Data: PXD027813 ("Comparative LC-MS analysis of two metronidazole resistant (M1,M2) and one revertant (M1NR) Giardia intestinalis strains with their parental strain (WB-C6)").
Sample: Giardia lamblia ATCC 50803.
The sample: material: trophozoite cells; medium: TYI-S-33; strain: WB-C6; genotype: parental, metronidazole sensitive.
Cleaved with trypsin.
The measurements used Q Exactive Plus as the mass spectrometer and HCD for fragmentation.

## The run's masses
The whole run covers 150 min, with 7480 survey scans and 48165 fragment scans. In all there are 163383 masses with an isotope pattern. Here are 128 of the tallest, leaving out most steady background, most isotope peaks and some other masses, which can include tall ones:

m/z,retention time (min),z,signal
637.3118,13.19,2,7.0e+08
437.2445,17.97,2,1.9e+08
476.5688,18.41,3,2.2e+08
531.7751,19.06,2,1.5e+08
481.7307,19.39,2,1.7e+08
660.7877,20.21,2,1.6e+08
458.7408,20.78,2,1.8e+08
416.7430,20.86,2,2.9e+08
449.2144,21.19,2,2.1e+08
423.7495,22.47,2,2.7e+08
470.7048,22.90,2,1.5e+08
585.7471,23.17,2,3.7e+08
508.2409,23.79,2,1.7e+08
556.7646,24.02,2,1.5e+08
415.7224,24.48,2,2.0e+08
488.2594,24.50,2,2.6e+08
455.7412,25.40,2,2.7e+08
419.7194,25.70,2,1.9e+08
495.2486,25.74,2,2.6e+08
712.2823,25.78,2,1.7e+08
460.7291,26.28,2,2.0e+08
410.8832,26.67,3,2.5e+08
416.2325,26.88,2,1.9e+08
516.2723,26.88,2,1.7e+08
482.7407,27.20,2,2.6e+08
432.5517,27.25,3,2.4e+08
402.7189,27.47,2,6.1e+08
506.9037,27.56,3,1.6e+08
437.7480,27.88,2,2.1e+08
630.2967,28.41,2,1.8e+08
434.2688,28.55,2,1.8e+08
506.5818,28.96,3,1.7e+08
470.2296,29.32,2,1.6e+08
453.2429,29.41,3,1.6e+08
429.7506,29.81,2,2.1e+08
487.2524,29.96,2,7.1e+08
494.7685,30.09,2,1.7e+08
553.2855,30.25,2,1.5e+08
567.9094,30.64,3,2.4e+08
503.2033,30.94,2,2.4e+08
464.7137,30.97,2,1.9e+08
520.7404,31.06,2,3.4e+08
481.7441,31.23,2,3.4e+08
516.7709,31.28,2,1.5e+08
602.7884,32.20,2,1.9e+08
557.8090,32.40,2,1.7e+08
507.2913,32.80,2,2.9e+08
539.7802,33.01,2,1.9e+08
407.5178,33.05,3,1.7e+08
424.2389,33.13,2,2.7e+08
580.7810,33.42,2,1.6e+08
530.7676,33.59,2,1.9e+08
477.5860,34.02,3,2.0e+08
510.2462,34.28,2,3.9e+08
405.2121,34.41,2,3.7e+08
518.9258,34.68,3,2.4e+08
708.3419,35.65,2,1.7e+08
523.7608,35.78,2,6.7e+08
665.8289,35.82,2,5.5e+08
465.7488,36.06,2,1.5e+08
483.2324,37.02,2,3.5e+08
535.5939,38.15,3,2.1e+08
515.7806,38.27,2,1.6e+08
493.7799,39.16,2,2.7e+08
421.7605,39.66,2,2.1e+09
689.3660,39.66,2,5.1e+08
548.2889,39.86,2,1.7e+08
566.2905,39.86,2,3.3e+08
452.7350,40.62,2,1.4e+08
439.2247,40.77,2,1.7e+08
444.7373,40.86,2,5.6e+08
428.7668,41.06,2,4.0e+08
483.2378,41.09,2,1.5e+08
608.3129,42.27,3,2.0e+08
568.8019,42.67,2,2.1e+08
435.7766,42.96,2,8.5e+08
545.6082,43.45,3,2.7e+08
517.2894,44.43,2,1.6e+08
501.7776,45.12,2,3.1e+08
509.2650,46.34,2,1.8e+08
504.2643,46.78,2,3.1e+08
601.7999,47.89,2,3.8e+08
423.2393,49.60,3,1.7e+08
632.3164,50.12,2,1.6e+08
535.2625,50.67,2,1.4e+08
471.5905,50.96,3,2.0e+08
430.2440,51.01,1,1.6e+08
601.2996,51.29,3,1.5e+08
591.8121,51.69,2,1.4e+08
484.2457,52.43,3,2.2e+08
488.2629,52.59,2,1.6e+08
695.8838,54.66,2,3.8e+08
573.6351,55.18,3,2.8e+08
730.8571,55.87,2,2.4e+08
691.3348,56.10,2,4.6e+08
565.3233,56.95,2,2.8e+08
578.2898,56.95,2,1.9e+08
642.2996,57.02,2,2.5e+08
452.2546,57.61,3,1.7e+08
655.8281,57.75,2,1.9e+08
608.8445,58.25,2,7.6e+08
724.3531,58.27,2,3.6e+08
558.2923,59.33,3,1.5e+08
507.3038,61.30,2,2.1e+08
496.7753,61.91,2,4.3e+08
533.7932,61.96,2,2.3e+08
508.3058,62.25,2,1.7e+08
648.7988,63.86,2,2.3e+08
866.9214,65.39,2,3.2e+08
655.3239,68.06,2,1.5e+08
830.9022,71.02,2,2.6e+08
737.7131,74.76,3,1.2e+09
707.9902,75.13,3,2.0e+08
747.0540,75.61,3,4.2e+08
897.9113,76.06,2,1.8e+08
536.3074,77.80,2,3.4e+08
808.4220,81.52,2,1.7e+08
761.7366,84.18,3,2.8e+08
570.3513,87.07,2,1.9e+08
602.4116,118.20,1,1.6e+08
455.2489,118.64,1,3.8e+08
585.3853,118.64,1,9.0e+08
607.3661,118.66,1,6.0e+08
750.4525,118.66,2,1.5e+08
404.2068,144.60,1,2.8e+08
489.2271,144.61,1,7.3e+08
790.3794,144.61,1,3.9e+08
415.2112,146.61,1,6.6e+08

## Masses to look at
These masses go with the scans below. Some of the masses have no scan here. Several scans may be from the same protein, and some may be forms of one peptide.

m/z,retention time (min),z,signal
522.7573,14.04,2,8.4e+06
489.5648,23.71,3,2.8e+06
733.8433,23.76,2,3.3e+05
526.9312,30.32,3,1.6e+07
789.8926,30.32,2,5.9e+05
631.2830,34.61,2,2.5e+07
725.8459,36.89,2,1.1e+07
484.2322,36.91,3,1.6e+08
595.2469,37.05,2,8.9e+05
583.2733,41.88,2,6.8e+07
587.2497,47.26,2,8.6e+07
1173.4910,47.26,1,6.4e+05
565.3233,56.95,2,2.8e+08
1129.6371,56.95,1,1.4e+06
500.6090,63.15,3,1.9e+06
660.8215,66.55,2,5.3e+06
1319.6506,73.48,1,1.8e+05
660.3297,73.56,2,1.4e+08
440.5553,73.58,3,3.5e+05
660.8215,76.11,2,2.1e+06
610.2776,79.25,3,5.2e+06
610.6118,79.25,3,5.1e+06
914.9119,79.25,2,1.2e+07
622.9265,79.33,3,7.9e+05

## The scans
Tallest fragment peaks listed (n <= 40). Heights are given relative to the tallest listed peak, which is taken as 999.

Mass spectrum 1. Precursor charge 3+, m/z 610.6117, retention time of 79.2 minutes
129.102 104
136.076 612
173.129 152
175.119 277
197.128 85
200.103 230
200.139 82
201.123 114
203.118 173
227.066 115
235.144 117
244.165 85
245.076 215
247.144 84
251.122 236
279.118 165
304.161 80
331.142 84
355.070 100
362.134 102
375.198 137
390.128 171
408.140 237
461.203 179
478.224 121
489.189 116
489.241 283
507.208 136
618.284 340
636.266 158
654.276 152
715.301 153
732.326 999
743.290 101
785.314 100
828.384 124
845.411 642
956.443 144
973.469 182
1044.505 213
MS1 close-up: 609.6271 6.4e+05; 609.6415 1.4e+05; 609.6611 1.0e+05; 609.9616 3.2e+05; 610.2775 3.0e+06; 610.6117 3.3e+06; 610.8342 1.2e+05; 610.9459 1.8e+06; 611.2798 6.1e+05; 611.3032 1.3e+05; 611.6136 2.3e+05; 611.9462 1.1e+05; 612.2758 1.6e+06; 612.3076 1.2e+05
Peptide: EDYVFMAQLNENAER via the M+1 peak
Estimated probability: 99%
Other possibilities: none
Peak annotations:
mz,ion
175.119,y(1)+
304.161,y(2)+
375.198,y(3)+
489.241,y(4)+
618.284,y(5)+
732.326,y(6)+
845.411,y(7)+
973.469,y(8)+
1044.505,y(9)+
245.076,b(2)+
408.140,b(3)+
507.208,b(4)+
654.276,b(5)+
785.314,b(6)+
715.301,y(6)-NH3+
828.384,y(7)-NH3+
956.443,y(8)-NH3+
227.066,b(2)-H2O+
390.128,b(3)-H2O+
636.266,b(5)-H2O+
200.103,internal-AQ
247.144,internal-VF
251.122,internal-FM-CO
279.118,internal-FM
331.142,internal-MAQ
136.076,imm Y

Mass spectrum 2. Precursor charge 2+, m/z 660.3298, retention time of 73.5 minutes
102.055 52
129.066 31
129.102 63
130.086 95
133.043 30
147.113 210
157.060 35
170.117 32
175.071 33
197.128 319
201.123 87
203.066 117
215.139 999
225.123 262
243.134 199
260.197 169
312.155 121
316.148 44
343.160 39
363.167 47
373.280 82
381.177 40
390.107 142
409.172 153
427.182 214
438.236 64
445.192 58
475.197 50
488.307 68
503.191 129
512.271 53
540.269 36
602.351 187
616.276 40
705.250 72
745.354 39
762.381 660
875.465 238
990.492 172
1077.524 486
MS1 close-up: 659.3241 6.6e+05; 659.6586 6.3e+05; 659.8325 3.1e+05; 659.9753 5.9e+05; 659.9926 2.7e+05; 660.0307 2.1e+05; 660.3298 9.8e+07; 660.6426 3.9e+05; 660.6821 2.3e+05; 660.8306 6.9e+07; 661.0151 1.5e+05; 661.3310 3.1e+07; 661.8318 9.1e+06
Peptide: ELSDIC[+57.0215]NDILK
Estimated probability: 99%
Other possibilities: none
Peak annotations:
mz,ion
147.113,y(1)+
260.197,y(2)+
373.280,y(3)+
488.307,y(4)+
602.351,y(5)+
762.381,y(6)+
875.465,y(7)+
438.236,y(7)++
990.492,y(8)+
1077.524,y(9)+
243.134,b(2)+
445.192,b(4)+
129.102,y(1)-H2O+
130.086,y(1)-NH3+
745.354,y(6)-NH3+
225.123,b(2)-H2O+
312.155,b(3)-H2O+
427.182,b(4)-H2O+
540.269,b(5)-H2O+
102.055,a(1)+
215.139,a(2)+
175.071,internal-SD-CO
201.123,internal-LS
203.066,internal-SD
316.148,internal-LSD
343.160,internal-NDI
390.107,internal-C[+57.0215]ND
503.191,internal-DIC[+57.0215]N
133.043,imm C(cam)

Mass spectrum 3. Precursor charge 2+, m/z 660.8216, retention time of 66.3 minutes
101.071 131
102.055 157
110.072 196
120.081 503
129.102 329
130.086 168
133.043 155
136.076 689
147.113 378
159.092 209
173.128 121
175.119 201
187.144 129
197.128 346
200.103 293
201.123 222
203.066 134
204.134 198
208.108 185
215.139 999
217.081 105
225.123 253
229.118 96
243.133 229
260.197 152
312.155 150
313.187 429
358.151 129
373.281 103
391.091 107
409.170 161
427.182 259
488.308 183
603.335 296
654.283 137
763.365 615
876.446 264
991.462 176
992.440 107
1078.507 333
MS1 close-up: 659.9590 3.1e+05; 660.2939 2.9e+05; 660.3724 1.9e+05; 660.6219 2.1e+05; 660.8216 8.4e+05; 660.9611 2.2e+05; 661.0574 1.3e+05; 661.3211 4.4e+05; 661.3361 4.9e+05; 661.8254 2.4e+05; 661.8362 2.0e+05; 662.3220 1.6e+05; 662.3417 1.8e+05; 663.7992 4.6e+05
Against scan 2, the neutral mass is about 0.98 Da heavier. The peaks in common include that scan's b(2)+, y(1)+, y(2)+, y(3)+ and y(4)+. Shifted by that mass: scan 2's y(5)+ to 603.335, y(6)+ to 763.365, y(7)+ to 876.446, y(9)+ to 1078.507.
Peptide: ELSDIC[+57.0215]N[+0.9840]DILK
Estimated probability: 99%
Other possibilities: none
Peak annotations:
mz,ion
147.113,y(1)+
260.197,y(2)+
373.281,y(3)+
488.308,y(4)+
603.335,y(5)+
763.365,y(6)+
876.446,y(7)+
1078.507,y(9)+
243.133,b(2)+
129.102,y(1)-H2O+
130.086,y(1)-NH3+
225.123,b(2)-H2O+
312.155,b(3)-H2O+
427.182,b(4)-H2O+
102.055,a(1)+
215.139,a(2)+
173.128,internal-LS-CO
201.123,internal-LS
203.066,internal-SD
229.118,internal-DI
391.091,internal-C[+57.0215]N[+0.9840]D
133.043,imm C(cam)

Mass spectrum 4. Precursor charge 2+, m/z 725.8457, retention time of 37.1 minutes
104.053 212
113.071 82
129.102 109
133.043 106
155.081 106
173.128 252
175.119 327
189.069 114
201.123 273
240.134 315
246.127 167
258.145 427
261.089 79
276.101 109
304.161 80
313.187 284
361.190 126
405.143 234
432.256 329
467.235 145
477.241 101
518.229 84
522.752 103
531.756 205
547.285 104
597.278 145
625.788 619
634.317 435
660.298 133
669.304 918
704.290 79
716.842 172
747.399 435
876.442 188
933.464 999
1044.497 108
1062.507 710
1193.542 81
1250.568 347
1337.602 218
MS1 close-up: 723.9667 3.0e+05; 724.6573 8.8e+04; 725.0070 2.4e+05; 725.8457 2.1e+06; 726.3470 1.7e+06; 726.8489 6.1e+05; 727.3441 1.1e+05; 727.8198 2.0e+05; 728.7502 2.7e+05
Peptide: ISGMEGELSDKER
Estimated probability: 99%
Other possibilities: none
Peak annotations:
mz,ion
175.119,y(1)+
304.161,y(2)+
432.256,y(3)+
547.285,y(4)+
634.317,y(5)+
747.399,y(6)+
876.442,y(7)+
933.464,y(8)+
467.235,y(8)++
1062.507,y(9)+
531.756,y(9)++
1193.542,y(10)+
597.278,y(10)++
1250.568,y(11)+
625.788,y(11)++
1337.602,y(12)+
669.304,y(12)++
201.123,b(2)+
258.145,b(3)+
518.229,b(5)+
704.290,b(7)+
1044.497,y(9)-H2O+
522.752,y(9)-H2O++
660.298,y(12)-H2O++
240.134,b(3)-H2O+
173.128,a(2)+
716.842,prec-H2O++
189.069,internal-GM
261.089,internal-ME
276.101,internal-SGM
405.143,internal-SGME
104.053,imm M

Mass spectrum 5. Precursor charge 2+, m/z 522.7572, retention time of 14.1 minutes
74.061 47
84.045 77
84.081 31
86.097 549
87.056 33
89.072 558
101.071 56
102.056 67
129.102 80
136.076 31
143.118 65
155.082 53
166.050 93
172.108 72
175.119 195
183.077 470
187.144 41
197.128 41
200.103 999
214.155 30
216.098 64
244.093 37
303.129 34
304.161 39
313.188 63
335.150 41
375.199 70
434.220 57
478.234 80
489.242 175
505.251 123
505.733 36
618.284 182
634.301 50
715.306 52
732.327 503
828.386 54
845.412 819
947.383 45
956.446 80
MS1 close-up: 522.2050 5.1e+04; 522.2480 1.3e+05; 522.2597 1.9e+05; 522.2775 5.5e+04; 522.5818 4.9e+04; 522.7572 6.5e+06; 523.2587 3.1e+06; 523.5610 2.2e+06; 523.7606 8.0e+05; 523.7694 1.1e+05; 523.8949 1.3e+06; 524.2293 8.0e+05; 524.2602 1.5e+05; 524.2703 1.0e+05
Peptide: AQLNENAER
Estimated probability: 99%
Other possibilities: none
Peak annotations:
mz,ion
175.119,y(1)+
304.161,y(2)+
375.199,y(3)+
489.242,y(4)+
618.284,y(5)+
732.327,y(6)+
845.412,y(7)+
200.103,b(2)+
313.188,b(3)+
715.306,y(6)-NH3+
828.386,y(7)-NH3+
956.446,y(8)-NH3+
478.234,y(8)-H2O++
183.077,b(2)-NH3+
172.108,a(2)+
216.098,internal-NE-CO
244.093,internal-NE
84.045,imm E-H2O
86.097,imm L/I
87.056,imm N
101.071,imm Q
102.056,imm E

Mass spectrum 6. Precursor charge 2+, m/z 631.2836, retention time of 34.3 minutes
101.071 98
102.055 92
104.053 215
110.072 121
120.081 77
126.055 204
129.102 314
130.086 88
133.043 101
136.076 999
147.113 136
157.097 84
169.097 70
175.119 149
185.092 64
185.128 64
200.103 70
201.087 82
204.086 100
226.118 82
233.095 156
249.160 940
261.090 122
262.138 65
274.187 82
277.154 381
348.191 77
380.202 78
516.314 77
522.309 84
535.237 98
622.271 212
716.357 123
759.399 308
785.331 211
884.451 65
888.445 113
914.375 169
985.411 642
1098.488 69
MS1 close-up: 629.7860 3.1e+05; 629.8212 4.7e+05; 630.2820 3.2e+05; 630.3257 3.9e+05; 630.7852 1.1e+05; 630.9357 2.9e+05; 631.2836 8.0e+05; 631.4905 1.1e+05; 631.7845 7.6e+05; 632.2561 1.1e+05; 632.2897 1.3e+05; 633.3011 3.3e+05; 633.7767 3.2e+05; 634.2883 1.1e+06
Peptide: YLAEYSSGEDK
Estimated probability: 99%
Other possibilities: none
Peak annotations:
mz,ion
147.113,y(1)+
262.138,y(2)+
535.237,y(5)+
622.271,y(6)+
785.331,y(7)+
914.375,y(8)+
985.411,y(9)+
1098.488,y(10)+
277.154,b(2)+
348.191,b(3)+
129.102,y(1)-H2O+
130.086,y(1)-NH3+
249.160,a(2)+
185.128,internal-LA
201.087,internal-AE
102.055,imm E
136.076,imm Y

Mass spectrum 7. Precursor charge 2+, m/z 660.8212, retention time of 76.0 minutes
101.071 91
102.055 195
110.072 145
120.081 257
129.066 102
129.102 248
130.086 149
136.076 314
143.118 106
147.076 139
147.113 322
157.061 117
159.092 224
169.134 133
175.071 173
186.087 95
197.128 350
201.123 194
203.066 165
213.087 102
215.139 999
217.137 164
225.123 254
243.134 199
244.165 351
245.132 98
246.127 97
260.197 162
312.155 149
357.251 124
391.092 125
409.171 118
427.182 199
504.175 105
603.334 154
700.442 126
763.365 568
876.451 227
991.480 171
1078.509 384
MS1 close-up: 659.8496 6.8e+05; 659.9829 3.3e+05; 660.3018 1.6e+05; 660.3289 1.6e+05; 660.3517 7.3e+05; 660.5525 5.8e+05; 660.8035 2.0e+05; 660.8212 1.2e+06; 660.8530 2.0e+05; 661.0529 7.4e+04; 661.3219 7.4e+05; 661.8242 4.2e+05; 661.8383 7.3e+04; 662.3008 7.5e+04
The same precursor as scan 3, but 10 min later. Recurring here: scan 3's b(2)+, y(1)+, y(2)+, y(5)+, y(6)+, y(7)+ and y(9)+.
Peptide: ELSDIC[+57.0215]N[+0.9840]DILK
Estimated probability: 95%
Other possibilities: none
Peak annotations:
mz,ion
147.113,y(1)+
260.197,y(2)+
603.334,y(5)+
763.365,y(6)+
876.451,y(7)+
991.480,y(8)+
1078.509,y(9)+
243.134,b(2)+
129.102,y(1)-H2O+
130.086,y(1)-NH3+
225.123,b(2)-H2O+
312.155,b(3)-H2O+
427.182,b(4)-H2O+
102.055,a(1)+
215.139,a(2)+
175.071,internal-SD-CO
201.123,internal-LS
203.066,internal-SD
391.092,internal-C[+57.0215]N[+0.9840]D
504.175,internal-DIC[+57.0215]N[+0.9840]

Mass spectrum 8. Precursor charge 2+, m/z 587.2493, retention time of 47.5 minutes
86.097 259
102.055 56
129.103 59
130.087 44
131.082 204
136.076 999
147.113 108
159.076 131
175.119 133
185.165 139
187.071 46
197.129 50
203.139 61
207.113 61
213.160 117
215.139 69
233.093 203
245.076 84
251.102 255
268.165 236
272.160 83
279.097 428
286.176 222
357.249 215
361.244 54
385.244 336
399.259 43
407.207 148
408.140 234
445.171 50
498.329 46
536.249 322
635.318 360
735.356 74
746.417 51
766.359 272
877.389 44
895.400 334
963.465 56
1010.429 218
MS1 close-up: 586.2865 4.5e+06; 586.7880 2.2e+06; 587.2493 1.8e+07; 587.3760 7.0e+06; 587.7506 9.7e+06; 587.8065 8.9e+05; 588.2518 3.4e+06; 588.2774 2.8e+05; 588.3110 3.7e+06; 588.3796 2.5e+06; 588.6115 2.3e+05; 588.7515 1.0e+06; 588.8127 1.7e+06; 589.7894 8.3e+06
Peptide: YDEMVETMR
Estimated probability: 99%
Other possibilities: none
Peak annotations:
mz,ion
175.119,y(1)+
407.207,y(3)+
536.249,y(4)+
635.318,y(5)+
766.359,y(6)+
895.400,y(7)+
1010.429,y(8)+
279.097,b(2)+
408.140,b(3)+
877.389,y(7)-H2O+
251.102,a(2)+
245.076,internal-DE
102.055,imm E
136.076,imm Y

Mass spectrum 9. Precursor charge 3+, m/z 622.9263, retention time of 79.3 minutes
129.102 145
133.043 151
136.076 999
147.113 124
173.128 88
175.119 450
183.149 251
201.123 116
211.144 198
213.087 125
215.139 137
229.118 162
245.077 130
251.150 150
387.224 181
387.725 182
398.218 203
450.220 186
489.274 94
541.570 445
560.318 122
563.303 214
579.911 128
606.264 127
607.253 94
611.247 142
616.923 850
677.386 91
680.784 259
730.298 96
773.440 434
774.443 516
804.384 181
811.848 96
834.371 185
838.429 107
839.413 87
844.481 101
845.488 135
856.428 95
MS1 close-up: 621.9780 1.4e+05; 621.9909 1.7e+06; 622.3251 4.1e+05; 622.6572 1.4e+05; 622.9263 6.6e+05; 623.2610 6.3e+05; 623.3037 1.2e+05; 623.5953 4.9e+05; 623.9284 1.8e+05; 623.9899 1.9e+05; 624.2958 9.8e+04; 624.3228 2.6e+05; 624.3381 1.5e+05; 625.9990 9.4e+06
Peptide: no reliable match

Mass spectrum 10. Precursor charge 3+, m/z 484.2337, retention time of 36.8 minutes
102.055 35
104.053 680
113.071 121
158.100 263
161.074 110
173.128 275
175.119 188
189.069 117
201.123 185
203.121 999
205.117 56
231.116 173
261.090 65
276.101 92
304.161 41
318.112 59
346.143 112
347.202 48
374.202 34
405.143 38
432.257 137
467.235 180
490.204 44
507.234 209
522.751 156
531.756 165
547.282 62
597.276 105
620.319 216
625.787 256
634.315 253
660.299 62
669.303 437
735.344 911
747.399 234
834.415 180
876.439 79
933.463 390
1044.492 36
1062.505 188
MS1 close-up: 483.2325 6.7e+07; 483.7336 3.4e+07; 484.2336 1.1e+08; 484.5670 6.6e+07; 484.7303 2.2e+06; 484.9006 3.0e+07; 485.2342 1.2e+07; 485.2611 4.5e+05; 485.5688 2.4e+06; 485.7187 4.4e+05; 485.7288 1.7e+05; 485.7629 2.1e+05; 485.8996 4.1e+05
Same neutral mass as scan 4, at another charge and at about the same time. Shared peaks include scan 4's y(7)+, y(8)+, y(8)++, y(9)+, y(9)++, y(10)++, y(11)++ and y(12)++.
Peptide: ISGMEGELSDKER
Estimated probability: 99%
Other possibilities: none
Peak annotations:
mz,ion
175.119,y(1)+
304.161,y(2)+
432.257,y(3)+
547.282,y(4)+
634.315,y(5)+
747.399,y(6)+
374.202,y(6)++
876.439,y(7)+
933.463,y(8)+
467.235,y(8)++
1062.505,y(9)+
531.756,y(9)++
597.276,y(10)++
625.787,y(11)++
669.303,y(12)++
201.123,b(2)+
1044.492,y(9)-H2O+
522.751,y(9)-H2O++
660.299,y(12)-H2O++
173.128,a(2)+
161.074,internal-GM-CO
189.069,internal-GM
261.090,internal-ME
276.101,internal-SGM
318.112,internal-GME
405.143,internal-SGME
102.055,imm E
104.053,imm M
Apparently also in the isolation window: MVDIC[+57.0215]TAR [z=2] - b(2)+ 231.116, b(3)+ 346.143, y(3)+ 347.202, y(4)+ 507.234, y(5)+ 620.319, y(6)+ 735.344, y(7)+ 834.415

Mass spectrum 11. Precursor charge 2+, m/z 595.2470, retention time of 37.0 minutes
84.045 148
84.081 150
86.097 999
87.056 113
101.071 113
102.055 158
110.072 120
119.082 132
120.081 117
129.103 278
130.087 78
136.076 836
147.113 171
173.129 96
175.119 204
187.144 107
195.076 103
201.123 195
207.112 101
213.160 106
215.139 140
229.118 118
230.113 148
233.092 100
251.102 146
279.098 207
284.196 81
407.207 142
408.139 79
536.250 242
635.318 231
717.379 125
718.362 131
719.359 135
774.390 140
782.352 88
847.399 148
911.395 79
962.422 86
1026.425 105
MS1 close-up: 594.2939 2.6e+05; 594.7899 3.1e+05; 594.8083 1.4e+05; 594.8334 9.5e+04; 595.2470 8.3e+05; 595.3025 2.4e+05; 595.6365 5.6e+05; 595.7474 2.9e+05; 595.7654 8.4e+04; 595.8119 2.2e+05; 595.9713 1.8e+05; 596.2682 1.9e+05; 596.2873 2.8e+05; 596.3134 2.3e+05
Relative to scan 8, this peptide measures about 16.00 Da heavier. Shared peaks include scan 8's b(2)+, b(3)+, y(1)+, y(3)+, y(4)+ and y(5)+. Moved by the same mass: scan 8's y(6)+ to 782.352, y(7)+ to 911.395, y(8)+ to 1026.425.
Peptide: YDEM[+15.9949]VETMR
Estimated probability: 99%
Other possibilities: none
Peak annotations:
mz,ion
175.119,y(1)+
407.207,y(3)+
536.250,y(4)+
635.318,y(5)+
782.352,y(6)+
911.395,y(7)+
1026.425,y(8)+
279.098,b(2)+
408.139,b(3)+
847.399,y(7)-CH4SO+
962.422,y(8)-CH4SO+
251.102,a(2)+
84.045,imm E-H2O
102.055,imm E
136.076,imm Y

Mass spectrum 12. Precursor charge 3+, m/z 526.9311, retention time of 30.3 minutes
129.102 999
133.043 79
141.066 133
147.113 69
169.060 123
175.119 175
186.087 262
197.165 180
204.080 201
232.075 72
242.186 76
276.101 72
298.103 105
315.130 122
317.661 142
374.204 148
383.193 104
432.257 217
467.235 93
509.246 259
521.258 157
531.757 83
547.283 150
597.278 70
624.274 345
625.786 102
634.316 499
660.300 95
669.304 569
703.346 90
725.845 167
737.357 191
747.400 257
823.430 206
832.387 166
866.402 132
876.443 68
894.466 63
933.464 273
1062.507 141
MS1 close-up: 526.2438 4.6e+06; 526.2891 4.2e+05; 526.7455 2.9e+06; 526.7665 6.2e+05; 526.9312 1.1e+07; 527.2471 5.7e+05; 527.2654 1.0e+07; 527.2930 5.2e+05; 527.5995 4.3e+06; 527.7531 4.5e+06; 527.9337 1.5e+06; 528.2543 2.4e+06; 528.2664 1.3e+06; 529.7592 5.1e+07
Relative to scan 10, the neutral mass is about 128.09 Da heavier. The peaks in common include that scan's y(7)+, y(8)+, y(8)++, y(9)+, y(9)++, y(10)++, y(11)++ and y(12)++.
Peptide: KISGMEGELSDKER
Estimated probability: 99%
Other possibilities: none
Peak annotations:
mz,ion
175.119,y(1)+
432.257,y(3)+
547.283,y(4)+
634.316,y(5)+
317.661,y(5)++
747.400,y(6)+
374.204,y(6)++
876.443,y(7)+
933.464,y(8)+
467.235,y(8)++
1062.507,y(9)+
531.757,y(9)++
597.278,y(10)++
625.786,y(11)++
669.304,y(12)++
725.845,y(13)++
242.186,b(2)+
703.346,b(7)+
832.387,b(8)+
660.300,y(12)-H2O++
521.258,prec-NH3+++
276.101,internal-SGM
Apparently also in the isolation window: ANELDGYNR [z=2] - b(2)+ 186.087, b(3)+ 315.130, y(4)+ 509.246, y(5)+ 624.274, y(6)+ 737.357, y(7)+ 866.402

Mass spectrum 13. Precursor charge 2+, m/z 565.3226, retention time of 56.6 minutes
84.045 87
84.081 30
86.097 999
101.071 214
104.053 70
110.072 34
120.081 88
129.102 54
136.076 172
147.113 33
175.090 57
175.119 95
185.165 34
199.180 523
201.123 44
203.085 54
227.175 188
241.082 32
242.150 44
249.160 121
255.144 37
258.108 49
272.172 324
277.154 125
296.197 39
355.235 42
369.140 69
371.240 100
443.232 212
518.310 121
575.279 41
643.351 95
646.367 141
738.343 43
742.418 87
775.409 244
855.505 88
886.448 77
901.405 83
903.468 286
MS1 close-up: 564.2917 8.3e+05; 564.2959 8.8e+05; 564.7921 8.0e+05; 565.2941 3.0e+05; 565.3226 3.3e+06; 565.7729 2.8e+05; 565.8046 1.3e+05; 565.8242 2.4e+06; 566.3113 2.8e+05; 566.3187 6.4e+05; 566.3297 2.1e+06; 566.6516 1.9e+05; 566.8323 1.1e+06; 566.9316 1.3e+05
Peptide: LLQEQFVPR
Estimated probability: 99%
Other possibilities: none
Peak annotations:
mz,ion
175.119,y(1)+
272.172,y(2)+
371.240,y(3)+
518.310,y(4)+
646.367,y(5)+
775.409,y(6)+
903.468,y(7)+
227.175,b(2)+
355.235,b(3)+
255.144,y(2)-NH3+
886.448,y(7)-NH3+
443.232,y(7)-H2O++
199.180,a(2)+
242.150,internal-LQ
258.108,internal-QE
84.045,imm E-H2O
86.097,imm L/I
101.071,imm Q
120.081,imm F

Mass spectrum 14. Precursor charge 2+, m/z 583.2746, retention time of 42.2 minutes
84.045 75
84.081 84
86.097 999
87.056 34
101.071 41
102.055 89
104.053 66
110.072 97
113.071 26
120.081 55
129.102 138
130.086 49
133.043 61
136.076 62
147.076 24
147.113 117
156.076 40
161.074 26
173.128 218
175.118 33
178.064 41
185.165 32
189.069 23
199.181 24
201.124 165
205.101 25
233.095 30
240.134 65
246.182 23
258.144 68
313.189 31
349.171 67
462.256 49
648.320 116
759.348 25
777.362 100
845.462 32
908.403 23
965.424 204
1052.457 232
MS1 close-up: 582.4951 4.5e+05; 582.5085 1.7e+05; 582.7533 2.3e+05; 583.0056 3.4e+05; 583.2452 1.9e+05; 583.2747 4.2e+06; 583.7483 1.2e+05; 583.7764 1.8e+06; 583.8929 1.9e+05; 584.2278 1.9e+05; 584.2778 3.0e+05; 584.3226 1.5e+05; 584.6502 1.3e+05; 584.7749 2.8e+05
Compared with scan 4, the neutral mass is about 285.14 Da lighter. Shared peaks include scan 4's b(2)+ and b(3)+. Moved by the same mass: scan 4's y(3)+ to 147.113 (y(1)+ here), y(5)+ to 349.171 (y(3)+ here), y(6)+ to 462.256 (y(4)+ here), y(8)+ to 648.320 (y(6)+ here), y(9)+ to 777.362 (y(7)+ here).
Peptide: ISGMEGELSDK
Estimated probability: 99%
Other possibilities: none
Peak annotations:
mz,ion
147.113,y(1)+
349.171,y(3)+
462.256,y(4)+
648.320,y(6)+
777.362,y(7)+
908.403,y(8)+
965.424,y(9)+
1052.457,y(10)+
201.124,b(2)+
258.144,b(3)+
129.102,y(1)-H2O+
130.086,y(1)-NH3+
759.348,y(7)-H2O+
240.134,b(3)-H2O+
173.128,a(2)+
161.074,internal-GM-CO
189.069,internal-GM
84.045,imm E-H2O
84.081,imm K-NH3
86.097,imm L/I
102.055,imm E
104.053,imm M

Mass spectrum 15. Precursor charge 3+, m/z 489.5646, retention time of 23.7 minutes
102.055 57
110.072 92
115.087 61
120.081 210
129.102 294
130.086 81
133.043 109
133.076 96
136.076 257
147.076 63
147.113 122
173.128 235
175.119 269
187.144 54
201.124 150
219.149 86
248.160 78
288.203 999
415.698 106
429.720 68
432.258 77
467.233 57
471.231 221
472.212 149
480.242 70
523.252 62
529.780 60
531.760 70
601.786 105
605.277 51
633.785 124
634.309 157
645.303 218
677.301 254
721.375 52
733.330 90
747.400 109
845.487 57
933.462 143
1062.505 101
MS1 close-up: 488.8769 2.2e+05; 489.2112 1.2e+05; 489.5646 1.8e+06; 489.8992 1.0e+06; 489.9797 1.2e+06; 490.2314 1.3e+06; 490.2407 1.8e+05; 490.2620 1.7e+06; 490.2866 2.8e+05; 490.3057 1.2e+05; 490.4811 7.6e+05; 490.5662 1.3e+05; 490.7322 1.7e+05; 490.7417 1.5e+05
Against scan 10, this peptide measures about 15.99 Da heavier. Recurring here: scan 10's b(2)+, y(1)+, y(3)+, y(6)+, y(8)+, y(8)++, y(9)+ and y(9)++. Moved by the same mass, divided by the ion's charge: scan 10's y(10)++ to 605.277, y(11)++ to 633.785, y(12)++ to 677.301.
Peptide: ISGM[+15.9949]EGELSDKER
Estimated probability: 99%
Other possibilities: none
Peak annotations:
mz,ion
175.119,y(1)+
432.258,y(3)+
747.400,y(6)+
933.462,y(8)+
467.233,y(8)++
1062.505,y(9)+
531.760,y(9)++
605.277,y(10)++
633.785,y(11)++
677.301,y(12)++
201.124,b(2)+
429.720,y(7)-H2O++
601.786,y(11)-CH4SO++
645.303,y(12)-CH4SO++
173.128,a(2)+
102.055,imm E

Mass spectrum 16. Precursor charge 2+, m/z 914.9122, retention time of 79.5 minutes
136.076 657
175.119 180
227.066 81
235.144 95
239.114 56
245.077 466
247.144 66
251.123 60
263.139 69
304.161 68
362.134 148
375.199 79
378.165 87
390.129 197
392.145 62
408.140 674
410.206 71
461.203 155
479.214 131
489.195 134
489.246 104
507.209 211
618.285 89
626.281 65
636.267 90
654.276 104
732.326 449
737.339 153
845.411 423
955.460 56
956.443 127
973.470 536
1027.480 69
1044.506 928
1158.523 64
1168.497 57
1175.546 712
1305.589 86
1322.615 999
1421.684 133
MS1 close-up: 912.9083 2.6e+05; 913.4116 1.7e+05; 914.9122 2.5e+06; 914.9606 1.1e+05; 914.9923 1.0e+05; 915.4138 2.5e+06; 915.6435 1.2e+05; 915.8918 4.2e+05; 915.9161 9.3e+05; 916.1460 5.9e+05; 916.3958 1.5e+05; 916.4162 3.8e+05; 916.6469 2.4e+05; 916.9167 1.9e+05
Relative to scan 5, the neutral mass is about 784.31 Da heavier. Recurring here: scan 5's y(1)+, y(2)+, y(3)+, y(4)+, y(5)+, y(6)+ and y(7)+.
Peptide: EDYVFMAQLNENAER
Estimated probability: 99%
Other possibilities: none
Peak annotations:
mz,ion
175.119,y(1)+
304.161,y(2)+
375.199,y(3)+
489.246,y(4)+
618.285,y(5)+
732.326,y(6)+
845.411,y(7)+
973.470,y(8)+
1044.506,y(9)+
1175.546,y(10)+
1322.615,y(11)+
1421.684,y(12)+
245.077,b(2)+
408.140,b(3)+
507.209,b(4)+
654.276,b(5)+
955.460,y(8)-H2O+
956.443,y(8)-NH3+
1027.480,y(9)-NH3+
1158.523,y(10)-NH3+
1305.589,y(11)-NH3+
227.066,b(2)-H2O+
390.129,b(3)-H2O+
489.195,b(4)-H2O+
636.267,b(5)-H2O+
479.214,a(4)+
626.281,a(5)+
235.144,internal-YV-CO
247.144,internal-VF
263.139,internal-YV
378.165,internal-DYV
410.206,internal-YVF
136.076,imm Y

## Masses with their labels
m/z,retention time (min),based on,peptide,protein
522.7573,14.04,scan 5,AQLNENAER,GL50803_006430
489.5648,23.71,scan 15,ISGM[+15.9949]EGELSDKER,GL50803_006430
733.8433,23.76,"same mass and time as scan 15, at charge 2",ISGM[+15.9949]EGELSDKER,GL50803_006430
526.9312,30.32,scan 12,KISGMEGELSDKER,GL50803_006430
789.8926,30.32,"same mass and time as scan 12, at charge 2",KISGMEGELSDKER,GL50803_006430
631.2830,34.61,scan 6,YLAEYSSGEDK,GL50803_006430
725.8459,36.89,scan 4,ISGMEGELSDKER,GL50803_006430
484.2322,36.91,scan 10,ISGMEGELSDKER,GL50803_006430
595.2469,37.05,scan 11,YDEM[+15.9949]VETMR,GL50803_006430
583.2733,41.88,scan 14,ISGMEGELSDK,GL50803_006430
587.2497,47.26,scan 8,YDEMVETMR,GL50803_006430
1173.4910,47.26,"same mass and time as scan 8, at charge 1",YDEMVETMR,GL50803_006430
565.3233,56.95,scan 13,LLQEQFVPR,GL50803_006430
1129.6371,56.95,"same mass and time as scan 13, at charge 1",LLQEQFVPR,GL50803_006430
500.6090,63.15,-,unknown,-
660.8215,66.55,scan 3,ELSDIC[+57.0215]N[+0.9840]DILK,GL50803_006430
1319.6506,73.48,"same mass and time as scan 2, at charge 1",ELSDIC[+57.0215]NDILK,GL50803_006430
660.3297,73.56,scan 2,ELSDIC[+57.0215]NDILK,GL50803_006430
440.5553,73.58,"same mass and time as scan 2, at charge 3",ELSDIC[+57.0215]NDILK,GL50803_006430
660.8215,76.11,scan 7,ELSDIC[+57.0215]N[+0.9840]DILK,GL50803_006430
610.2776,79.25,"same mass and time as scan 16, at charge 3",EDYVFMAQLNENAER,GL50803_006430
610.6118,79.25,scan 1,EDYVFMAQLNENAER via the M+1 peak,GL50803_006430
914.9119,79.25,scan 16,EDYVFMAQLNENAER,GL50803_006430
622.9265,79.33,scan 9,unknown,-

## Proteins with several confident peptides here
- Scans 1, 2, 3, 4, 5, 6, 7, 8, 10, 11, 12, 13, 14, 15 and 16: 9 peptides of 14-3-3 protein (GL50803_006430, E2RU97). These scans cover residues 8-45, 97-116 and 136-146 of its 248 residues.